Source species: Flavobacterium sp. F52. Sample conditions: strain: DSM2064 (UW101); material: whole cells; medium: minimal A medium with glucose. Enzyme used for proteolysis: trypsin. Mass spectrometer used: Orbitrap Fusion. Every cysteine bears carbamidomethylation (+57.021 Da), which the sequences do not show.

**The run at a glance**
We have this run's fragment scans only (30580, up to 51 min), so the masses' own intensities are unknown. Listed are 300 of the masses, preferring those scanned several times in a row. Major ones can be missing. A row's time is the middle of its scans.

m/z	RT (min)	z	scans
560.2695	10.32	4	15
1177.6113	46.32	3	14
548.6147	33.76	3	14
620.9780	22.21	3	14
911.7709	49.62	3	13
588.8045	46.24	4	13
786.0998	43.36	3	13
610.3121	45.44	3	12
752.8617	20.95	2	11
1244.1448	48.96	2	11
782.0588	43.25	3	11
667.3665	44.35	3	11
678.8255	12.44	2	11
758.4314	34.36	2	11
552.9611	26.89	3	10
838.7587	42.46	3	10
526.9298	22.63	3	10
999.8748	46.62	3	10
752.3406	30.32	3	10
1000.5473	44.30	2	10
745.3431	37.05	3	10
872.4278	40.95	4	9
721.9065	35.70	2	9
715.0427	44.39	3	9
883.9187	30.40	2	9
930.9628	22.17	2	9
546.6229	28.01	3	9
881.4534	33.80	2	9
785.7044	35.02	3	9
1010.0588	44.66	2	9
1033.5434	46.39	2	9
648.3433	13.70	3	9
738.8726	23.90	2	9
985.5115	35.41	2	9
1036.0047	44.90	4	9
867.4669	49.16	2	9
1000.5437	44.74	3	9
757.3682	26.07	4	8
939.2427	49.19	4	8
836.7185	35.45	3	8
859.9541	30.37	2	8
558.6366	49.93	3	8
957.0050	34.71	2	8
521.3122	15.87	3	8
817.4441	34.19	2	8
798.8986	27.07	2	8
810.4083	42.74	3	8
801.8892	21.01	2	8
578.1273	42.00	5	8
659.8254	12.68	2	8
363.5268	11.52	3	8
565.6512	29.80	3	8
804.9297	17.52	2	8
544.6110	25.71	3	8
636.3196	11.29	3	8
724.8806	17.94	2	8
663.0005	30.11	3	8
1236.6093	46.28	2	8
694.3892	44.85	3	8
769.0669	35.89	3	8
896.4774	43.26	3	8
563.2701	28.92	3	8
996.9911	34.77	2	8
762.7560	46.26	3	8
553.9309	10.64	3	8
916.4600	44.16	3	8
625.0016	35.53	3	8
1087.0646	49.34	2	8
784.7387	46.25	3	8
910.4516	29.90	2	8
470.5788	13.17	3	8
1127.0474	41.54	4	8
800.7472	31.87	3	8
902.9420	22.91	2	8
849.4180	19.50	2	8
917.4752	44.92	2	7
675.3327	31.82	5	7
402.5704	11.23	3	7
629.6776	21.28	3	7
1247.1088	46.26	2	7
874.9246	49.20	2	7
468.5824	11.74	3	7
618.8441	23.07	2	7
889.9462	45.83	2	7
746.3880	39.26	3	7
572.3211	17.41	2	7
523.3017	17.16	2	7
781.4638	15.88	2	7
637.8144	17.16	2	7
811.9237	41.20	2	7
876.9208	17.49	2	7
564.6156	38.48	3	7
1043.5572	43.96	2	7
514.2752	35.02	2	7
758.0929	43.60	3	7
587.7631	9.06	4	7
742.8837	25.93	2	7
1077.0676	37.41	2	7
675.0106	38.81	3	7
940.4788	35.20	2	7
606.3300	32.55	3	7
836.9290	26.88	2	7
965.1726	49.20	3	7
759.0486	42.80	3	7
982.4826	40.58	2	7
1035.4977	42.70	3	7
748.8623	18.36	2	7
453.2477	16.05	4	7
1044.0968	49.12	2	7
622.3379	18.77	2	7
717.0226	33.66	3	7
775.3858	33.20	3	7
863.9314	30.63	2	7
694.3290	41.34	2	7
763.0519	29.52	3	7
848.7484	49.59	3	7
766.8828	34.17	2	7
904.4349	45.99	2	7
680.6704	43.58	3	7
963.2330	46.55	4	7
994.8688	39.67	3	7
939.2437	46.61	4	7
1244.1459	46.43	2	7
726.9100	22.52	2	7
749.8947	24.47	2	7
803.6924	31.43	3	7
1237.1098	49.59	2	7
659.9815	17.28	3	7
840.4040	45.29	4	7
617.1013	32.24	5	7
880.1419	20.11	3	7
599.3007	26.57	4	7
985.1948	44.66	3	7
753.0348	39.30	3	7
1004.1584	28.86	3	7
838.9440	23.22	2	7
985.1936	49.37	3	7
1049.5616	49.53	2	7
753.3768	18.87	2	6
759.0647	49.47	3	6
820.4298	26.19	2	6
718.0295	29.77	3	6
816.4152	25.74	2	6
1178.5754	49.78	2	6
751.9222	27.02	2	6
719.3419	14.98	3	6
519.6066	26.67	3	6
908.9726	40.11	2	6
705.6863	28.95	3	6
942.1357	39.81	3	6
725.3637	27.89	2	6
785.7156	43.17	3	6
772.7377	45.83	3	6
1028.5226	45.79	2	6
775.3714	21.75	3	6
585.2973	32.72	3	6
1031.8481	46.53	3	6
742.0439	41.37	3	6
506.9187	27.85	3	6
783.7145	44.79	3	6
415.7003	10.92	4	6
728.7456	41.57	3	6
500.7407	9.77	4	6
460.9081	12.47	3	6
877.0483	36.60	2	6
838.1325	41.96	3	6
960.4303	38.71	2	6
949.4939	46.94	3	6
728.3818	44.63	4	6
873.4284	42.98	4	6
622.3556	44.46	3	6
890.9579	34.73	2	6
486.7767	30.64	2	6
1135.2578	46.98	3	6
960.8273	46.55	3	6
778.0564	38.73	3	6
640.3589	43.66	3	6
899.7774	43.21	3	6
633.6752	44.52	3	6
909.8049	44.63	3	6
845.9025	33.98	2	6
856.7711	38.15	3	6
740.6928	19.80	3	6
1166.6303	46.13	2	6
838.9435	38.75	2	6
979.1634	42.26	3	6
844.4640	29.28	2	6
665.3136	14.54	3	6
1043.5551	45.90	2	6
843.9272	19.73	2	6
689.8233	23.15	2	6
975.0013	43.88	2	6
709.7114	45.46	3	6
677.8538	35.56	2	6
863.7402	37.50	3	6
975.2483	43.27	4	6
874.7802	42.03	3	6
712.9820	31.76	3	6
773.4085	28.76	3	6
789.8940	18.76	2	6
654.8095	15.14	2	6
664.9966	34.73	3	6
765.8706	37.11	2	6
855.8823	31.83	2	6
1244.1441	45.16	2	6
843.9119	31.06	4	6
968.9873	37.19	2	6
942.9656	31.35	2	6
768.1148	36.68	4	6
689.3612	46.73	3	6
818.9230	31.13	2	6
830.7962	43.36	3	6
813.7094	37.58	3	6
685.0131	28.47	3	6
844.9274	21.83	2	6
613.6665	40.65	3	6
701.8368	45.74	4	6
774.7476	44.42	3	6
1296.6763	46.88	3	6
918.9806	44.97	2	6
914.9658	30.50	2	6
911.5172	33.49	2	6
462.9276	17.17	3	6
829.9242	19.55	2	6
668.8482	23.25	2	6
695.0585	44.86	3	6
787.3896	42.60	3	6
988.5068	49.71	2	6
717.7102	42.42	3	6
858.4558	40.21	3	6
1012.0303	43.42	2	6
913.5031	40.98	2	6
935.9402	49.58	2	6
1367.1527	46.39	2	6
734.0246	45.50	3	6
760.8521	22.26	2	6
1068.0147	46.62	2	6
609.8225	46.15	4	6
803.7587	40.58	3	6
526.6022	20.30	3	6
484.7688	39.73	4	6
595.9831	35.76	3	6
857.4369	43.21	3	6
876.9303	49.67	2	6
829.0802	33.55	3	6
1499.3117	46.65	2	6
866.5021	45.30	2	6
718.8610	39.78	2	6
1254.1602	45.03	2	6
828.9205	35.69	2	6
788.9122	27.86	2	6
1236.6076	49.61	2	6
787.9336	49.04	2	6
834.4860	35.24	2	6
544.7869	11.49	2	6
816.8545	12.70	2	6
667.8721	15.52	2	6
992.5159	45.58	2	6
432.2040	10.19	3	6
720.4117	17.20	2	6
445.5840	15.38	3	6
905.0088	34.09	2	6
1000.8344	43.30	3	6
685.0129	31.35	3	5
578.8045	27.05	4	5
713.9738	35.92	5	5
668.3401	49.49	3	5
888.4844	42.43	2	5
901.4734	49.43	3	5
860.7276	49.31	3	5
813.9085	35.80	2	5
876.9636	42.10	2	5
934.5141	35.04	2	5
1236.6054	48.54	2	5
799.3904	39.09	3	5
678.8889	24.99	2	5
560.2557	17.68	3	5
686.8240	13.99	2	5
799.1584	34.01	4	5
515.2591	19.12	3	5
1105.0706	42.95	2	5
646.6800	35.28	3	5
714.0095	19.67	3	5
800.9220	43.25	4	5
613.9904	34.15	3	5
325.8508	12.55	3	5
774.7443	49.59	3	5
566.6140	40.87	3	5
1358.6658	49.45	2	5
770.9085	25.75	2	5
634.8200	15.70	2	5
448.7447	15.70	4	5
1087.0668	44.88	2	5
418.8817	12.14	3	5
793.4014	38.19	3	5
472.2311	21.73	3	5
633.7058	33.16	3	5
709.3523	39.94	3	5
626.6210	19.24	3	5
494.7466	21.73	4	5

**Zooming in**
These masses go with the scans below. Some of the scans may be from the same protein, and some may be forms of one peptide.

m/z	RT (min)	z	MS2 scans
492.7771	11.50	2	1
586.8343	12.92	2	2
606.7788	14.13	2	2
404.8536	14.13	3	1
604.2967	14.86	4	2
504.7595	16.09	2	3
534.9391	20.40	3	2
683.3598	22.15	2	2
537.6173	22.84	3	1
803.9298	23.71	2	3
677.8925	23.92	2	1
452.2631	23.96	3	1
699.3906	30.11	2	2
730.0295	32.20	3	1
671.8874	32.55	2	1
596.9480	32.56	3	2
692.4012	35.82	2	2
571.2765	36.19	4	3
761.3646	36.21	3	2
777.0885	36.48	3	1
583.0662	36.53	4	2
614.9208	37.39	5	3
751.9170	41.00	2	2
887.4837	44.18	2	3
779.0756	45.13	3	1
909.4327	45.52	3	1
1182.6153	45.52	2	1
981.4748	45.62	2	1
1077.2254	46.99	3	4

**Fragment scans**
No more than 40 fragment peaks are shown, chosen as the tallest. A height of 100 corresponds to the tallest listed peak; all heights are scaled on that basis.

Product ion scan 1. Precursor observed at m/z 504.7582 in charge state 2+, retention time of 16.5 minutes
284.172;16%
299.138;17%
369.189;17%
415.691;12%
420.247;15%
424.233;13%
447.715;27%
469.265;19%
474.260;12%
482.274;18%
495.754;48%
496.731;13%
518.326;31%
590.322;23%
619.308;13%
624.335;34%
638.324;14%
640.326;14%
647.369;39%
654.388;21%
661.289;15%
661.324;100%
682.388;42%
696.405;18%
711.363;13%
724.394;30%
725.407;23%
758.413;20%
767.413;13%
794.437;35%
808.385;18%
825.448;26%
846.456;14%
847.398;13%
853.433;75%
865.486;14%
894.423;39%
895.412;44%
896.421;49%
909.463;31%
Sequences that fit:
  RPDLLEEH, 0.95
Assignments: b7 853.433 | parent-18^2 495.754 | b6 724.394 | a6 696.405 | b4 482.274 | b3 369.189 | y5 640.326

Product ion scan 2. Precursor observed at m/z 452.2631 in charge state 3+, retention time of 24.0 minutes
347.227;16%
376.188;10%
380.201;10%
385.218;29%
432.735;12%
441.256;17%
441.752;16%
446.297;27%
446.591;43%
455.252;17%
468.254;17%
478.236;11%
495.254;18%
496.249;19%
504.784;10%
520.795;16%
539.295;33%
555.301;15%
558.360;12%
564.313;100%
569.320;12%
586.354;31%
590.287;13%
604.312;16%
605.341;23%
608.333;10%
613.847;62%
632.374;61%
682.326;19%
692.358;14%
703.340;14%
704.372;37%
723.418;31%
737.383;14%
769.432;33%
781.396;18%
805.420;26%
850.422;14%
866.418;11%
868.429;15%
Sequences that fit:
  KVSGTLHWVSIK, 0.99
Assignments: y10^2 564.313 | y11^2 613.847 | y5 632.374 | parent-17^3 446.591 | b10-18^2 539.295 | y6 769.432 | b6 586.354 | b7 723.418 | y6^2 385.218 | y4 446.297 | b8^2 455.252 | y9^2 520.795 | y3 347.227 | y10-18^2 555.301 | a6 558.360 | b9^2 504.784

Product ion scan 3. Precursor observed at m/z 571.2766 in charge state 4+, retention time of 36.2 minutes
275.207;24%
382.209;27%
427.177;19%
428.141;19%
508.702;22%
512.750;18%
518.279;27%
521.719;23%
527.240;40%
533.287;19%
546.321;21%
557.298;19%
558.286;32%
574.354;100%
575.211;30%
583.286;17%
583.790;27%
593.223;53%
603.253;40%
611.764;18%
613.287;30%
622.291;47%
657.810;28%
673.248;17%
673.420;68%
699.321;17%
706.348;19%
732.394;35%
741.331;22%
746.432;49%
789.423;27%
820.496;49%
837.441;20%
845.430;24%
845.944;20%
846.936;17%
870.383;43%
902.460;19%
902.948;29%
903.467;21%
Sequences that fit:
  FDDTNPEKEEQEFVDAIKK, 0.90
Assignments: y5 574.354 | y6 673.420 | b5 593.223 | y7 820.496 | b10^2 603.253 | y12^2 732.394 | int PEKEE 613.287 | b5-18 575.211 | y2 275.207 | y14^2 845.430 | y15^2 902.460 | b6-17 673.248

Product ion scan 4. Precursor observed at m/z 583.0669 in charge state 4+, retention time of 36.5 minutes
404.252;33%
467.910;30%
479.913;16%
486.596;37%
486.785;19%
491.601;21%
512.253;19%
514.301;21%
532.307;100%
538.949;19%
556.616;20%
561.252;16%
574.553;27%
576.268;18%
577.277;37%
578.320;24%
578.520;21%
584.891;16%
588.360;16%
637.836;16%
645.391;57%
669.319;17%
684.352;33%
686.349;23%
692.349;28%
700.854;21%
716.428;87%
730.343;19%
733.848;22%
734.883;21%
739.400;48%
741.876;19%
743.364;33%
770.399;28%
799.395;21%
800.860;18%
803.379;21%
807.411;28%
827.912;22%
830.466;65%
Sequences that fit:
  QSSAIKDKLWENVNALQSGLK, 0.90
Assignments: y5 532.307 | y7 716.428 | y8 830.466 | y6 645.391 | y4 404.252 | b12-17^2 692.349 | b14^2 807.411 | y5-18 514.301 | b12^2 700.854 | b13-17^2 741.876

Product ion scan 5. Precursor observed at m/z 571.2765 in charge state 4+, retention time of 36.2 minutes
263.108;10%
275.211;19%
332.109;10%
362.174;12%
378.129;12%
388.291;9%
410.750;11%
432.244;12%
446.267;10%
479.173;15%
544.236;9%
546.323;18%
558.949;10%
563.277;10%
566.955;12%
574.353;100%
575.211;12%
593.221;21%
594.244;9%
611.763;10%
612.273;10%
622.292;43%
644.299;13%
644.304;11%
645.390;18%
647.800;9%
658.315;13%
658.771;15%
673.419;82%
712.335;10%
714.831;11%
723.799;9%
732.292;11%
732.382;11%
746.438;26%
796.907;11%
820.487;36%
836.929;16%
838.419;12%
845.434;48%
Same precursor as scan 3 and at about the same time. Recurring here: that scan's b5, y2, y5, y6, y7, y12^2 and y14^2.
Sequences that fit:
  FDDTNPEKEEQEFVDAIKK, 0.99
Assignments: y5 574.353 | y6 673.419 | y14^2 845.434 | y7 820.487 | b5 593.221 | y2 275.211 | y14-17^2 836.929 | b11-17^2 658.771 | b4 479.173 | b3 378.129 | b5-18 575.211 | y13^2 796.907 | y7^2 410.750 | y12^2 732.382 | b2 263.108 | int DDT 332.109 | y18^3 712.335 | b10-18^2 594.244 | y3 388.291

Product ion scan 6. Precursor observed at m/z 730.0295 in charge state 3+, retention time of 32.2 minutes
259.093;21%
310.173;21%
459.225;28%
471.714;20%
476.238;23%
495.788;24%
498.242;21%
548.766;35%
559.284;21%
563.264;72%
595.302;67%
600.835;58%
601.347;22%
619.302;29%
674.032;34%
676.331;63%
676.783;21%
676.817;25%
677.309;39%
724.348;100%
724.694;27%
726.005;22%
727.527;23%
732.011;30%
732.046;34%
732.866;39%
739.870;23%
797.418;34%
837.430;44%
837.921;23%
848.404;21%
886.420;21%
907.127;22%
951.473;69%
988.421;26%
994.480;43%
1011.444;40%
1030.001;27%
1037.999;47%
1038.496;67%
Sequences that fit:
  ISEEGTHQELINLEN[Deamidated]GIYK, 0.80
Assignments: y6 724.348 | y8 951.473 | y5 595.302 | y18^2 iso1 1038.496 | b12^2 676.331 | y18^2 1037.999 | y7 837.430 | y17^2 994.480 | b9 1011.444 | b13^2 732.866 | b11^2 619.302 | y8^2 476.238 | int EE 259.093 | y2 310.173

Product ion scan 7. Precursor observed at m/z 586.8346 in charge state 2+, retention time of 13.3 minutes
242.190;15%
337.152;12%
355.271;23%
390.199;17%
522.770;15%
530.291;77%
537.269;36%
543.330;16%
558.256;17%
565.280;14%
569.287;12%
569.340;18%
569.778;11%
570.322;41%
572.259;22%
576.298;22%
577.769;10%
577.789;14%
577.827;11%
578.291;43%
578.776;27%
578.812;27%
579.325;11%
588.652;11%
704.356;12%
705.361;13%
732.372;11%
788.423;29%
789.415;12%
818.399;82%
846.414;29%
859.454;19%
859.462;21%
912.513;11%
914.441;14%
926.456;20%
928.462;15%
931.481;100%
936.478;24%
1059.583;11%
Sequences that fit:
  IKINQSVENK, 0.99
Assignments: y8 931.481 | y7 818.399 | y9^2 530.291 | b3 355.271 | y5 576.298 | y3 390.199 | b2 242.190 | y6 704.356 | y9 1059.583 | b8 912.513 | parent-18^2 577.827

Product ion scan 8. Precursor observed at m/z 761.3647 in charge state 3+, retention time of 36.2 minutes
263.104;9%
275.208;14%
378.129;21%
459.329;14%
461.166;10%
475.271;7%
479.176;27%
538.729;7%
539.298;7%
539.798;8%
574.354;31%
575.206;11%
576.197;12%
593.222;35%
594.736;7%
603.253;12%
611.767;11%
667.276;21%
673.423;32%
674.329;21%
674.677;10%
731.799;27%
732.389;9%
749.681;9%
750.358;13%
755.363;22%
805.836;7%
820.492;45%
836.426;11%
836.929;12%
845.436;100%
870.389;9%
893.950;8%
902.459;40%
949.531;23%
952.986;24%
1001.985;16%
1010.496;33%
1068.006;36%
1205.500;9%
The same neutral mass as scan 5, in a different charge state and at about the same time. Recurring here: that scan's b4, b5, y2, y5, y6, y7, y12^2 and y14^2.
Sequences that fit:
  FDDTNPEKEEQEFVDAIKK, 0.99
Assignments: y14^2 845.436 | y7 820.492 | y15^2 902.459 | y18^2 1068.006 | b5 593.222 | y17^2 1010.496 | y6 673.423 | y5 574.354 | b4 479.176 | b12^2 731.799 | y16^2 952.986 | y8 949.531 | parent-18^3 755.363 | b3 378.129 | b11^2 667.276 | y17-17^2 1001.985 | y4 459.329 | y2 275.208 | b10^2 603.253 | y14-17^2 836.929 | b5-17 576.197 | b5-18 575.206 | y14-18^2 836.426 | b4-18 461.166 | y12^2 732.389 | b2 263.104 | b10 1205.500 | y15-17^2 893.950 | y9^2 iso1 539.798 | y9^2 539.298 | b10-17^2 594.736 | y8^2 475.271 | b9^2 538.729

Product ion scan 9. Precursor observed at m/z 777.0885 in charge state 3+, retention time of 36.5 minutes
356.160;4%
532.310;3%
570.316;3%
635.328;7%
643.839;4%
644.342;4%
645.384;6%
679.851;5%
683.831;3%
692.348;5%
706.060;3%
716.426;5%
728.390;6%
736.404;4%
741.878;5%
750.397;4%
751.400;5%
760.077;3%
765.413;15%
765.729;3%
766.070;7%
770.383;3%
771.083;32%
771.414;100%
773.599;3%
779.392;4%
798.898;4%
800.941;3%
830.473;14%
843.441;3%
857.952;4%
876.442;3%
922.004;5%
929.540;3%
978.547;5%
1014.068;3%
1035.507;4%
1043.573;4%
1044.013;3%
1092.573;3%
The same neutral mass as scan 4, at another charge and at about the same time. Recurring here: that scan's y5, y6, y7 and y8.
Sequences that fit:
  QSSAIKDKLWENVNALQSGLK, 0.99
Assignments: parent-17^3 771.414 | parent-18^3 771.083 | y8 830.473 | b11-17^2 635.328 | y6 645.384 | y16^2 922.004 | b12-17^2 692.348 | y7 716.426 | b13-17^2 741.878 | y17^2 978.547 | y12^2 679.851 | b14-17^2 798.898 | y13^2 736.404 | b13^2 750.397 | b4-18 356.160 | y10 1043.573 | b11^2 iso1 644.342 | y15^2 857.952 | b11^2 643.839 | y18^2 1014.068 | y9 929.540 | y5 532.310 | b10-18^2 570.316 | y20-17^2 1092.573

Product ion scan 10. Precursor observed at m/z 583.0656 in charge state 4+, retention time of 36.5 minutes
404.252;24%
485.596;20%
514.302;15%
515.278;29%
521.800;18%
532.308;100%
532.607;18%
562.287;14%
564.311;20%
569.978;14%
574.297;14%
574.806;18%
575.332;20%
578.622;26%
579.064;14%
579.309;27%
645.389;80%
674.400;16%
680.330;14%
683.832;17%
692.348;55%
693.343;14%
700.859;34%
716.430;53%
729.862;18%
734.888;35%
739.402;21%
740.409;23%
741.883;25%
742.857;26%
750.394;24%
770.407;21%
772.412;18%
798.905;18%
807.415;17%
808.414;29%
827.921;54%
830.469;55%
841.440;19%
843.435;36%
The same precursor as scan 4 and at about the same time. The peaks in common include scan 4's b12^2, b14^2, y4, y5, y6, y7 and y8.
Sequences that fit:
  QSSAIKDKLWENVNALQSGLK, 0.90
Assignments: y5 532.308 | y6 645.389 | b12-17^2 692.348 | y8 830.469 | y7 716.430 | b12^2 700.859 | y5-17 515.278 | b13-17^2 741.883 | y4 404.252 | b13^2 750.394 | b8-17 841.440 | b14-17^2 798.905 | b14^2 807.415 | y5-18 514.302 | b15^3 562.287

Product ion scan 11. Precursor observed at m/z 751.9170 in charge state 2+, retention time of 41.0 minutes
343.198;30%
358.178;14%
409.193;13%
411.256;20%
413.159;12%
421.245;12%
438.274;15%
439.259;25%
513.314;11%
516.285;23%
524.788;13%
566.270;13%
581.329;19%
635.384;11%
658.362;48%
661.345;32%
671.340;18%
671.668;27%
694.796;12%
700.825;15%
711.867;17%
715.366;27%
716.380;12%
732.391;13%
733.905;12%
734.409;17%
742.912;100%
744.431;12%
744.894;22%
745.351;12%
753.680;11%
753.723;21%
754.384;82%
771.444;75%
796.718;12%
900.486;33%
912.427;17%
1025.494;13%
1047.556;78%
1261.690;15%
Sequences that fit:
  QLTIFELQNQLR, 0.99
Assignments: parent-18^2 742.912 | y8 1047.556 | y6 771.444 | y5 658.362 | y7 900.486 | b3 343.198 | b6-17 715.366 | b4-17 439.259 | y10 1261.690 | b4-18 438.274 | b6 732.391

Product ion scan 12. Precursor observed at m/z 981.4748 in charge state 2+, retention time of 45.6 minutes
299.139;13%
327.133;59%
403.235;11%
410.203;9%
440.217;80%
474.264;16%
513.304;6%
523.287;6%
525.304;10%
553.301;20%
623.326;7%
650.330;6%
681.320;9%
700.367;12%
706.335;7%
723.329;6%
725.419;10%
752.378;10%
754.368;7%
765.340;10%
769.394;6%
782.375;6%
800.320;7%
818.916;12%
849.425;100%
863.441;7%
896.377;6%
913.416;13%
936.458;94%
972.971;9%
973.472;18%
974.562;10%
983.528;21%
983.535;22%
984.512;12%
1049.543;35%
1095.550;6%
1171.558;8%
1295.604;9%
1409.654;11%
Sequences that fit:
  YYLINDMLSPMFADLR, 0.99
Assignments: y7 849.425 | y8 936.458 | b3 440.217 | b2 327.133 | y9 1049.543 | b4 553.301 | parent-17^2 iso1 973.472 | y4 474.264 | a2 299.139 | b7 913.416 | y12 1409.654 | y3 403.235 | b6-17 765.340 | a4 525.304 | y6 752.378 | parent-17^2 972.971 | y11 1295.604 | b7-17 896.377 | b6 782.375

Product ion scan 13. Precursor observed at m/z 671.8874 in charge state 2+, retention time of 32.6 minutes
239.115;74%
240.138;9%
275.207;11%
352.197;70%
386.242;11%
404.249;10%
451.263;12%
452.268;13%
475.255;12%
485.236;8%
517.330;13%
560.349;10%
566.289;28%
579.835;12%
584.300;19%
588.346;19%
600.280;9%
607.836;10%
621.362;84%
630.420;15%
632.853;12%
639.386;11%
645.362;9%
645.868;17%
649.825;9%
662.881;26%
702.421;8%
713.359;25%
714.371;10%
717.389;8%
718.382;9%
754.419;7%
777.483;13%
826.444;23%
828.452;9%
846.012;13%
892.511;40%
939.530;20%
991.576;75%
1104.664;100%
Sequences that fit:
  THLVDFLLEKK, 0.90
  THLVDFLIEKK, 0.05
Assignments (top candidate): y9 1104.664 | y10^2 621.362 | y8 991.576 | b2 239.115 | b3 352.197 | y7 892.511 | b5 566.289 | parent-18^2 662.881 | b6 713.359 | b7 826.444 | b8 939.530 | y5 630.420 | y4 517.330 | y6 777.483 | int LVDF 475.255 | b4 451.263 | y3-18 386.242 | y2 275.207 | y3 404.249

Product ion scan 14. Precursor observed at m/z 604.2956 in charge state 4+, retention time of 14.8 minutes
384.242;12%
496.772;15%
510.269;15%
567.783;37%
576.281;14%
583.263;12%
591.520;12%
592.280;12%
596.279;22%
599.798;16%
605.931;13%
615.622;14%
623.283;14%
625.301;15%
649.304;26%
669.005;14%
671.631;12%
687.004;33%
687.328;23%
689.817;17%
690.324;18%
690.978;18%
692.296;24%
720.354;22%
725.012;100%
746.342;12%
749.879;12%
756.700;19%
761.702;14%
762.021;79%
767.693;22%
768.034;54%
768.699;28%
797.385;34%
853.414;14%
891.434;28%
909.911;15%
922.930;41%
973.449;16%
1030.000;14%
Sequences that fit:
  LQNLTHDTIEDDKSKDSETPK, 0.99
Assignments: y19^3 725.012 | y20^3 iso1 768.034 | y16^2 922.930 | y10^2 567.783 | b14-17^2 797.385 | y18^3 687.004 | y8 891.434 | y17^3 649.304 | y20^3 767.693 | b20^3 756.700 | y12^2 iso1 690.324 | y12^2 689.817 | y17^2 973.449 | parent-18^4 599.798 | y11^2 625.301 | y9^2 510.269 | y18^2 1030.000 | y16^3 615.622

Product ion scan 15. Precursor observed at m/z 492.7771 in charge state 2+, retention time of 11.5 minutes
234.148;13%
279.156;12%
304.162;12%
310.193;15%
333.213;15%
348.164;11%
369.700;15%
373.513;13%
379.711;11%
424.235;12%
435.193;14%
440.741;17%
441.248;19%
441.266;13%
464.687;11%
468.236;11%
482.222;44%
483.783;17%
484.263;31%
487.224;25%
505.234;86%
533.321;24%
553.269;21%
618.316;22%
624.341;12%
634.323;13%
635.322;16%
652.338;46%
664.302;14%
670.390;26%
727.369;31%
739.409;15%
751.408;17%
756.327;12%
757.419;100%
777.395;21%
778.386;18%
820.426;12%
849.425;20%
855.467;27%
Sequences that fit:
  NLSHTVVSK, 0.99
Assignments: y7 757.419 | b6 652.338 | parent-17^2 484.263 | y6 670.390 | y5 533.321 | b5 553.269 | b7 751.408 | b6-17 635.322 | y7-18 739.409 | y3 333.213 | b4-17 435.193 | y2 234.148 | b6-18 634.323 | a6 624.341 | b8-18 820.426

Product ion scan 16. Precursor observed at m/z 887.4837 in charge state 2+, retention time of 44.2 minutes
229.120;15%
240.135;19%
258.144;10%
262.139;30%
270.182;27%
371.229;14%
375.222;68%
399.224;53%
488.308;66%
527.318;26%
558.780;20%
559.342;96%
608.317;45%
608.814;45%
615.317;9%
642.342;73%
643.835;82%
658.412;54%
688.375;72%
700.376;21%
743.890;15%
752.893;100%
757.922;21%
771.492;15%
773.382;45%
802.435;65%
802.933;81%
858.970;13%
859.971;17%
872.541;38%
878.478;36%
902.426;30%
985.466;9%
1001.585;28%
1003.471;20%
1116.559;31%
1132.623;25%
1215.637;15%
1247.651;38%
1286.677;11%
Sequences that fit:
  GLVEKDMETIVALIDK, 0.99
Assignments: y13^2 752.893 | y5 559.342 | b12^2 643.835 | y14^2 iso1 802.933 | b6 642.342 | y12^2 688.375 | y3 375.222 | y4 488.308 | y14^2 802.435 | y6 658.412 | b4 399.224 | b7 773.382 | b11^2 iso1 608.814 | b11^2 608.317 | y11 1247.651 | y8 872.541 | parent-18^2 878.478 | b10 1116.559 | y2 262.139 | b8 902.426 | y9 1001.585 | b3 270.182 | b5 527.318 | y10 1132.623 | b13^2 700.376 | b9 1003.471 | b10^2 558.780 | int EK-18 240.135 | y7 771.492 | y13-18^2 743.890 | b11 1215.637 | a4 371.229 | y15^2 858.970 | b12 1286.677 | int EK 258.144 | y11-18^2 615.317 | b9-18 985.466

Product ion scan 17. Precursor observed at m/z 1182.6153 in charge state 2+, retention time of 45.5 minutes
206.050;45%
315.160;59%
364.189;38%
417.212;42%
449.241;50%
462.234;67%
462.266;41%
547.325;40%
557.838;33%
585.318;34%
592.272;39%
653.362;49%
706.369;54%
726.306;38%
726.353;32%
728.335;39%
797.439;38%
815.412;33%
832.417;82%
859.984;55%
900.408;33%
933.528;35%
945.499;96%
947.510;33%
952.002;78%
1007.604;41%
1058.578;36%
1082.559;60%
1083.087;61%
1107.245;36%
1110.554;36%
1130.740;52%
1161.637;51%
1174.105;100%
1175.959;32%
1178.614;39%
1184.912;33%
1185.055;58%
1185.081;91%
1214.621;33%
Sequences that fit:
  SLNFIEQIIEEDVKSGLSNTK, 0.90
Assignments: parent-17^2 1174.105 | b8 945.499 | b7 832.417 | y17^2 952.002 | b4 462.234 | y19^2 1082.559 | b3 315.160 | y7 706.369 | y4 449.241 | b9 1058.578 | y9 933.528

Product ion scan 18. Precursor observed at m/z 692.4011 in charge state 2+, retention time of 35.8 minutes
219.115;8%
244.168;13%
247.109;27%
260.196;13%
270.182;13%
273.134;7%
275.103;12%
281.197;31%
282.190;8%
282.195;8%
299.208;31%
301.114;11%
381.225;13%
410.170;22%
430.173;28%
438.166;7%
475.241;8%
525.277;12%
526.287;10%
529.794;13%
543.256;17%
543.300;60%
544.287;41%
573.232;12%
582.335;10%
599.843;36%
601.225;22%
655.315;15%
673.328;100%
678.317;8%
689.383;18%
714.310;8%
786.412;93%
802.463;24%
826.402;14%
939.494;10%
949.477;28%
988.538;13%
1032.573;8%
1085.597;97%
Sequences that fit:
  GKLPWIQVSDLK, 0.99
Assignments: y9 1085.597 | y9^2 543.300 | y10^2 599.843 | b3 299.208 | b3-18 281.197 | y7 802.463 | y6 689.383 | y8 988.538 | y2 260.196 | int PWIQ 525.277 | b5 582.335

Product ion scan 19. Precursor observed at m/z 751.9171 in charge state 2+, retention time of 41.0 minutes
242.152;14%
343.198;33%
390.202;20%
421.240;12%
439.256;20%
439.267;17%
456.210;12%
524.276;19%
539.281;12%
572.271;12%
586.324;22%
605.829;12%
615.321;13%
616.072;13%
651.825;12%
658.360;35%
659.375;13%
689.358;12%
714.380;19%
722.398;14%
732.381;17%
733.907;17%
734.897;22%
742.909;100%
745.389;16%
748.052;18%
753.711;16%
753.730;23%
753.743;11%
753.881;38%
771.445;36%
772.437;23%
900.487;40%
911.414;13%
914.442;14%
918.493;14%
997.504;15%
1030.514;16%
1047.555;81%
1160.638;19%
The same precursor as scan 11 and at about the same time. Recurring here: scan 11's b3, y5, y6, y7 and y8.
Sequences that fit:
  QLTIFELQNQLR, 0.99
Assignments: parent-18^2 742.909 | y8 1047.555 | y7 900.487 | y6 771.445 | y5 658.360 | b3 343.198 | b5-17 586.324 | b4-17 439.256 | int IFE 390.202 | y8^2 524.276 | b6-18 714.380 | y9 1160.638 | b2 242.152

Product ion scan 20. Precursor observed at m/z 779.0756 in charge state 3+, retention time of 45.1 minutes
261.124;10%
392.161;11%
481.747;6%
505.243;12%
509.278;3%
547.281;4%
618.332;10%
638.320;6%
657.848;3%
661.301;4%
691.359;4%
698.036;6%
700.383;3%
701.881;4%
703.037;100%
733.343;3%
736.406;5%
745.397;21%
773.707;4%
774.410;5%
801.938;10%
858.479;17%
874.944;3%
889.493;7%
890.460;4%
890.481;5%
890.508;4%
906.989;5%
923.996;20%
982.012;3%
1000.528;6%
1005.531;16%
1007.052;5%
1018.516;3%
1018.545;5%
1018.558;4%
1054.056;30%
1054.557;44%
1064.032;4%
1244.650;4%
Sequences that fit:
  DIPYMLISSVAQQGLTDLKDK, 0.90
Assignments: y19^3 703.037 | y19^2 iso1 1054.557 | y19^2 1054.056 | y14^2 745.397 | y17^2 923.996 | y16^2 858.479 | y18^2 1005.531 | int PYM 392.161 | y15^2 801.938 | int PYMLI 618.332 | y8 889.493 | y9-17 1000.528 | y13^2 701.881 | y9^2 509.278

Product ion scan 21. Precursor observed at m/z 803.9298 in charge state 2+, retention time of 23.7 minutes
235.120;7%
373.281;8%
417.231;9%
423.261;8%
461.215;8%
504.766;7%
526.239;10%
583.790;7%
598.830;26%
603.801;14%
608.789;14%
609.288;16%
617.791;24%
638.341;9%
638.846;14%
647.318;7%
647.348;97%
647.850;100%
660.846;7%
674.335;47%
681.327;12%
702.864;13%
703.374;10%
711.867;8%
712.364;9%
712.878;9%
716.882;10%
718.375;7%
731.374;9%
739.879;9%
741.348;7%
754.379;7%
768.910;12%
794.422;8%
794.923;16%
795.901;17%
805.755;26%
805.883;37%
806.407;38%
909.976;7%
Sequences that fit:
  AIEPHSFHESVLIK, 0.90
Assignments: y11^2 iso1 647.850 | y11^2 647.348 | b12^2 674.335 | y10^2 598.830 | b11^2 617.791 | b11-18^2 iso1 609.288 | parent-18^2 794.923 | y11-17^2 638.846 | b11-18^2 608.789 | y12-18^2 702.864 | y11-18^2 638.341 | y12^2 iso1 712.364 | y12^2 711.867 | y3 373.281

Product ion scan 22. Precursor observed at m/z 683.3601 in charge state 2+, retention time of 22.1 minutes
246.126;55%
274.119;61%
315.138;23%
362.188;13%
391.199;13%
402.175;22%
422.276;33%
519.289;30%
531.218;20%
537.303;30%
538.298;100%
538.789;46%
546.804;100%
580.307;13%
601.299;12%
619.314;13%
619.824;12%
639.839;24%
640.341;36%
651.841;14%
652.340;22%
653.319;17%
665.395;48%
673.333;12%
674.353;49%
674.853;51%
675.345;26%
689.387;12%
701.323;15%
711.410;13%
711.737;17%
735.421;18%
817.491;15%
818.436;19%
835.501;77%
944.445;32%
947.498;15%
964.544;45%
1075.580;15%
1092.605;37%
Sequences that fit:
  SWQEGLKDFKK, 0.99
Assignments: y9^2 546.804 | y7 835.501 | b2 274.119 | a2 246.126 | parent-17^2 674.853 | parent-18^2 674.353 | y5 665.395 | y8 964.544 | y9 1092.605 | y10^2 iso1 640.341 | y3 422.276 | b8 944.445 | y4-18 519.289 | y4 537.303 | y10^2 639.839 | b3 402.175 | b4 531.218 | y9-17 1075.580 | b6 701.323 | y7-18 817.491 | int KDF 391.199 | b10-18^2 601.299 | a6 673.333

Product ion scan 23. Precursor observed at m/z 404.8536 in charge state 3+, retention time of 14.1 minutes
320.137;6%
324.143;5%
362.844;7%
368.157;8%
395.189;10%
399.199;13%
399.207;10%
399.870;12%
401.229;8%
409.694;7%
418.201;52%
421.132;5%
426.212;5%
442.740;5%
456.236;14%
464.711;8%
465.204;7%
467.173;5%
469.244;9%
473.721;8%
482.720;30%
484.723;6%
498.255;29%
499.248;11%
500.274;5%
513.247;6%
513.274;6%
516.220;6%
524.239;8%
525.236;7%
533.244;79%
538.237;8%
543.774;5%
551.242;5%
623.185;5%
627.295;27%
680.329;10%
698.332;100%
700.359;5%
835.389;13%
Sequences that fit:
  FTEHAEWHR, 0.99
Assignments: y5 698.332 | y8^2 533.244 | y6^2 418.201 | y7^2 482.720 | y3 498.255 | y4 627.295 | y6 835.389 | y5-18 680.329 | int TEH 368.157 | y8-18^2 524.239 | int WH 324.143

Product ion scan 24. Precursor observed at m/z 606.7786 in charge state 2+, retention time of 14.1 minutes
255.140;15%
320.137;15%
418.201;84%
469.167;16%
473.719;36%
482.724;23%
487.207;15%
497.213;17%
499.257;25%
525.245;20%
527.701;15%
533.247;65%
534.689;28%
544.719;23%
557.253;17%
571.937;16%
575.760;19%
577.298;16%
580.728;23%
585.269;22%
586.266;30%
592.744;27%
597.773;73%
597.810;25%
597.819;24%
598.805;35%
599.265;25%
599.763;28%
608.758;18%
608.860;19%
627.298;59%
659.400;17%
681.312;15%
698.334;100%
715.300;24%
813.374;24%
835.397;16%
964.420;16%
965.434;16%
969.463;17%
Same neutral mass as scan 23, at another charge and at about the same time. The peaks in common include that scan's y4, y5, y6, y6^2, y7^2 and y8^2.
Sequences that fit:
  FTEHAEWHR, 0.99
Assignments: y5 698.334 | y6^2 418.201 | parent-18^2 597.773 | y8^2 533.247 | y4 627.298 | y7-18^2 473.719 | b5 586.266 | b6 715.300 | y7^2 482.724 | b4-18 497.213 | y6 835.397 | y7 964.420 | y5-17 681.312

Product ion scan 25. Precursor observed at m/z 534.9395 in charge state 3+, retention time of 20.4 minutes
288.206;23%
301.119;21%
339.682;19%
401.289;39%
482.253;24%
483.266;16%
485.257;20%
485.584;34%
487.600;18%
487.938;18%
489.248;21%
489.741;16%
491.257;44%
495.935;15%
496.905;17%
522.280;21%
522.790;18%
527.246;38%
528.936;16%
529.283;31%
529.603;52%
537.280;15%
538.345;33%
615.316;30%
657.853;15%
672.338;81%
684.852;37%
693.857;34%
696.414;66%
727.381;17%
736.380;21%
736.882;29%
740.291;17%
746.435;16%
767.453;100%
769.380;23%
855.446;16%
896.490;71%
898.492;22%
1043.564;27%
Sequences that fit:
  MKNGEFEAGTHILR, 0.99
Assignments: y7 767.453 | y12^2 672.338 | y8 896.490 | y6 696.414 | y13^3 491.257 | y3 401.289 | y4 538.345 | y11^2 615.316 | y13^2 iso1 736.882 | y9 1043.564 | y2 288.206 | y9^2 522.280 | y13^2 736.380 | y13-18^2 727.381 | parent-18^3 528.936

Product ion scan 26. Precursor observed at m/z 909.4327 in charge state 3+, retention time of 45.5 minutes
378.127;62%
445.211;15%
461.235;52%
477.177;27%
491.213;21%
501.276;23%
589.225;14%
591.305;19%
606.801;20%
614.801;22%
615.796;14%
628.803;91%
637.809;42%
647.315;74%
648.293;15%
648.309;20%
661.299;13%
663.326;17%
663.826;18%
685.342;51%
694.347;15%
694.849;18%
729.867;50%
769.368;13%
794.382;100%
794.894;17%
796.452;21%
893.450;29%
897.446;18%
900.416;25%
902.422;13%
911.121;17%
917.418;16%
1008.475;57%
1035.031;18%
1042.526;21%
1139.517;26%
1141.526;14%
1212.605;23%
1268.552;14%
Sequences that fit:
  ASELGKPLMDMTLAEMDVFWNEAK, 0.99
Assignments: y6 794.382 | b12-18^2 628.803 | y5 647.315 | y8 1008.475 | y4 461.235 | b13-18^2 685.342 | b14^2 729.867 | b12^2 637.809 | y7 893.450 | y9 1139.517 | b8 796.452 | b10 1042.526 | b13^2 iso1 694.849 | b17^2 917.418 | b13^2 694.347 | int LAEM 445.211 | y10 1268.552 | y11-18^2 661.299

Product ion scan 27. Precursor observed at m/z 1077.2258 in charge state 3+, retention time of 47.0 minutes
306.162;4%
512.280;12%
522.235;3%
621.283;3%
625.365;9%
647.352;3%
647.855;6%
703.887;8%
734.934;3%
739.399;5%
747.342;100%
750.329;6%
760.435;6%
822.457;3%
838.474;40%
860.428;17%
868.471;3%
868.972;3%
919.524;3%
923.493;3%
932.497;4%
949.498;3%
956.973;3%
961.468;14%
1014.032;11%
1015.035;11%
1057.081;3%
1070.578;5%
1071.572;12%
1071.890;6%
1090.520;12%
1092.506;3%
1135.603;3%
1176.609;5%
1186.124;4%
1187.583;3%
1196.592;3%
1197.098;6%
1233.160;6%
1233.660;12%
Sequences that fit:
  NQIGVINVPQMVLIDTQYLETLPQSEMR, 0.90
Assignments: y6 747.342 | b8 838.474 | y7 860.428 | y8 961.468 | y9 1090.520 | b5 512.280 | b6 625.365 | y20^2 iso1 1197.098 | b11-18 1176.609 | b7 739.399 | y2 306.162 | y20-18^2 1187.583 | y20^2 1196.592 | y4 522.235

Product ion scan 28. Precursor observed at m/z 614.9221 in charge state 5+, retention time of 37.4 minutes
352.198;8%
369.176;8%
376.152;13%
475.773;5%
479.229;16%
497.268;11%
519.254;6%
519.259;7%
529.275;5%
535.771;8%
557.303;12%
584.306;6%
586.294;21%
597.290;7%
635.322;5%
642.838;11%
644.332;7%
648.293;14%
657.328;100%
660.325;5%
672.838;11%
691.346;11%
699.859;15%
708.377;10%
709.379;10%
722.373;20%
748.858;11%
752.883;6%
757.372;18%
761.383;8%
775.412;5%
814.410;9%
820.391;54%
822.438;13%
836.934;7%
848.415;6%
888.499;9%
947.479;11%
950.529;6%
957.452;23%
Sequences that fit: no peptide assigned

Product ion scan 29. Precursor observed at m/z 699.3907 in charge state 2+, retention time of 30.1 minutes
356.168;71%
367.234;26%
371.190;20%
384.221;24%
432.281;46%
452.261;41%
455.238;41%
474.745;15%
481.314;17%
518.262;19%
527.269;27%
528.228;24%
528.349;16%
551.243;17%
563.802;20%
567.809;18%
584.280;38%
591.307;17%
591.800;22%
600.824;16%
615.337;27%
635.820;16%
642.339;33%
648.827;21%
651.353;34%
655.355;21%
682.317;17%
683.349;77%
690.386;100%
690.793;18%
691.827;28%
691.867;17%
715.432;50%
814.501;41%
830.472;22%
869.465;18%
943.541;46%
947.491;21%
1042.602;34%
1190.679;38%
Sequences that fit:
  HAFVEVPSVSVVK, 0.99
Assignments: parent-18^2 690.386 | b6 683.349 | b3 356.168 | y7 715.432 | y9 943.541 | y4 432.281 | b4 455.238 | y8 814.501 | b5 584.280 | y10 1042.602 | b10^2 527.269 | a6 655.355 | int PSVS 371.190 | b10-18^2 518.262 | b9-18^2 474.745

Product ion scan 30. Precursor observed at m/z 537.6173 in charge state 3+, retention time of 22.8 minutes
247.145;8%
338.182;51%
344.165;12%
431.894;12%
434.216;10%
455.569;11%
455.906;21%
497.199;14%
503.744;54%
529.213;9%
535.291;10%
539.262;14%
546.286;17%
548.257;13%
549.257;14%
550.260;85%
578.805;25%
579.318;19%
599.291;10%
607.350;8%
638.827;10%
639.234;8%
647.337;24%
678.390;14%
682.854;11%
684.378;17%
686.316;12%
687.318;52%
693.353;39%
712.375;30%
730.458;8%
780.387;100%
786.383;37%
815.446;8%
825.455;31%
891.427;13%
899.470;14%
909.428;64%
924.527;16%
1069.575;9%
Sequences that fit:
  FVAHSGLIVHPDYR, 0.99
Assignments: y4 550.260 | y5 687.318 | y2 338.182 | y6 786.383 | b8 825.455 | b7 712.375 | y10^2 578.805 | y11^2 647.337 | a7 684.378 | b9 924.527 | y7 899.470 | y11^3 431.894 | y5^2 344.165 | y12^3 455.569 | y12^2 682.854 | y9^2 535.291 | y11-17^2 638.827 | b6 599.291 | y9 1069.575 | b2 247.145

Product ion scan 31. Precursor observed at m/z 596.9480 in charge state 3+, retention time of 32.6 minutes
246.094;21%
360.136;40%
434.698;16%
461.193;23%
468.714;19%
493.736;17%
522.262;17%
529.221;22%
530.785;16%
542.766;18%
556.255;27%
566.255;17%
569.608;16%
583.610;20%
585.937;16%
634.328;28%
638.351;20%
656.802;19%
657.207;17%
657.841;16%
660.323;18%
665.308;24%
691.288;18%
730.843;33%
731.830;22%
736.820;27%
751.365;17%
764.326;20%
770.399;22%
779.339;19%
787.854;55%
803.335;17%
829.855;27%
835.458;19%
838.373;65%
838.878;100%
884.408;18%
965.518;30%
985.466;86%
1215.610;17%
Sequences that fit:
  ITNMNMVTDMDKFTK, 0.99
Assignments: y14^2 iso1 838.878 | y8 985.466 | y14^2 838.373 | y13^2 787.854 | y12^2 730.843 | y14-17^2 829.855 | b5-18 556.255 | y11^2 665.308 | y5 638.351 | y13-17^2 779.339 | y11-17^2 656.802 | y9^2 542.766 | y7 884.408

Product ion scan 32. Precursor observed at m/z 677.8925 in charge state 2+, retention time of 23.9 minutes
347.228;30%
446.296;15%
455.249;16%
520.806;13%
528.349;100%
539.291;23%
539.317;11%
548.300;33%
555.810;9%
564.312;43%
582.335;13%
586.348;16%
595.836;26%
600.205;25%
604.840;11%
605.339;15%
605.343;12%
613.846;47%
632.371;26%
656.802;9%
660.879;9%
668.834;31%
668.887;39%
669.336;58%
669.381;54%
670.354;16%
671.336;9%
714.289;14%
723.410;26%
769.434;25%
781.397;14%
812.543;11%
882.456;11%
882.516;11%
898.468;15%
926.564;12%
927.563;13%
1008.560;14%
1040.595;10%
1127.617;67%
Same neutral mass as scan 2, at another charge and at about the same time. Shared peaks include that scan's b7, b8^2, y3, y4, y5, y6, y10^2 and y11^2.
Sequences that fit:
  KVSGTLHWVSIK, 0.99
Assignments: y10 1127.617 | parent-17^2 669.381 | y11^2 613.846 | y10^2 564.312 | parent-18^2 668.887 | b10^2 548.300 | y3 347.228 | b7 723.410 | b11-18^2 595.836 | y5 632.371 | y6 769.434 | b10-18^2 539.291 | b6 586.348 | b8^2 455.249 | b11^2 iso1 605.339 | y4 446.296 | b9 1008.560 | b11^2 iso1 605.343 | y7 882.516 | b11^2 604.840

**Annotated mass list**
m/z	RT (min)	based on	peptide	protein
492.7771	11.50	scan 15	NLSHTVVSK	Glutamine--tRNA ligase (A0ABY0LCD1)
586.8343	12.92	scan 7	IKINQSVENK	3-dehydroquinate synthase (A0A444VYN5)
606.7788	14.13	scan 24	FTEHAEWHR	-
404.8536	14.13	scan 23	FTEHAEWHR	-
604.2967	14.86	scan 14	LQNLTHDTIEDDKSKDSETPK	-
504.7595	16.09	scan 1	RPDLLEEH	-
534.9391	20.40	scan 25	MKNGEFEAGTHILR	Glutamine--tRNA ligase (A0ABY0LCD1)
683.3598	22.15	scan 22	SWQEGLKDFKK	-
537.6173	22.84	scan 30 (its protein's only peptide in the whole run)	FVAHSGLIVHPDYR	N-acetylglutamate synthase, GNAT family (A0AAC9GK52) (rests on one peptide)
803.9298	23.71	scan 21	AIEPHSFHESVLIK	-
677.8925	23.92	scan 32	KVSGTLHWVSIK	Glutamine--tRNA ligase (A0ABY0LCD1)
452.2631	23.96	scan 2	KVSGTLHWVSIK	Glutamine--tRNA ligase (A0ABY0LCD1)
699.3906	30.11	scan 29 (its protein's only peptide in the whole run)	HAFVEVPSVSVVK	Phenylalanyl-tRNA synthetase subunit alpha (A0A444W0M5) (rests on one peptide)
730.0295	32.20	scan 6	ISEEGTHQELINLEN[Deamidated]GIYK (uncertain)	ABC transporter related protein (A0A444VYJ9), if the peptide is right
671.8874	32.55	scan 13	THLVDFLLEKK	DUF1343 domain-containing protein (A0A246GAM0)
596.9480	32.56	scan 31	ITNMNMVTDMDKFTK	SPFH domain / Band 7 family protein (A0AAC9D108)
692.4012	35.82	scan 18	GKLPWIQVSDLK	-
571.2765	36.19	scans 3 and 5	FDDTNPEKEEQEFVDAIKK	Glutamine--tRNA ligase (A0ABY0LCD1)
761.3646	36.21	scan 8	FDDTNPEKEEQEFVDAIKK	Glutamine--tRNA ligase (A0ABY0LCD1)
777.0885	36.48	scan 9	QSSAIKDKLWENVNALQSGLK	-
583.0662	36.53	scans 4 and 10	QSSAIKDKLWENVNALQSGLK	-
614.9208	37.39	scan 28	unknown	-
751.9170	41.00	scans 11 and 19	QLTIFELQNQLR	SPFH domain / Band 7 family protein (A0AAC9D108)
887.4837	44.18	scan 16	GLVEKDMETIVALIDK	-
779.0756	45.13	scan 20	DIPYMLISSVAQQGLTDLKDK	-
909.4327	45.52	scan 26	ASELGKPLMDMTLAEMDVFWNEAK	-
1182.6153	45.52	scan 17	SLNFIEQIIEEDVKSGLSNTK	Glutamine--tRNA ligase (A0ABY0LCD1)
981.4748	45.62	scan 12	YYLINDMLSPMFADLR	-
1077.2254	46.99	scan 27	NQIGVINVPQMVLIDTQYLETLPQSEMR	3-dehydroquinate synthase (A0A444VYN5)

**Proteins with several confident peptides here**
- Scans 2, 3, 5, 8, 15, 17, 25 and 32: 5 peptides of Glutamine--tRNA ligase (SAMN02927916_0900, A0ABY0LCD1, Flavobacterium anhuiense). These scans cover residues 7-27, 66-84, 160-173, 264-272 and 456-467 of its 705 residues.
- Scans 7 and 27: 2 peptides of 3-dehydroquinate synthase (NU08_2283, A0A444VYN5, Flavobacterium anhuiense). These scans cover residues 147-174 and 335-344 of its 355 residues.
- Scans 11, 19 and 31: 2 peptides of SPFH domain / Band 7 family protein (BB050_02914, A0AAC9D108, Flavobacterium anhuiense). These scans cover residues 146-157 and 225-239 of its 317 residues.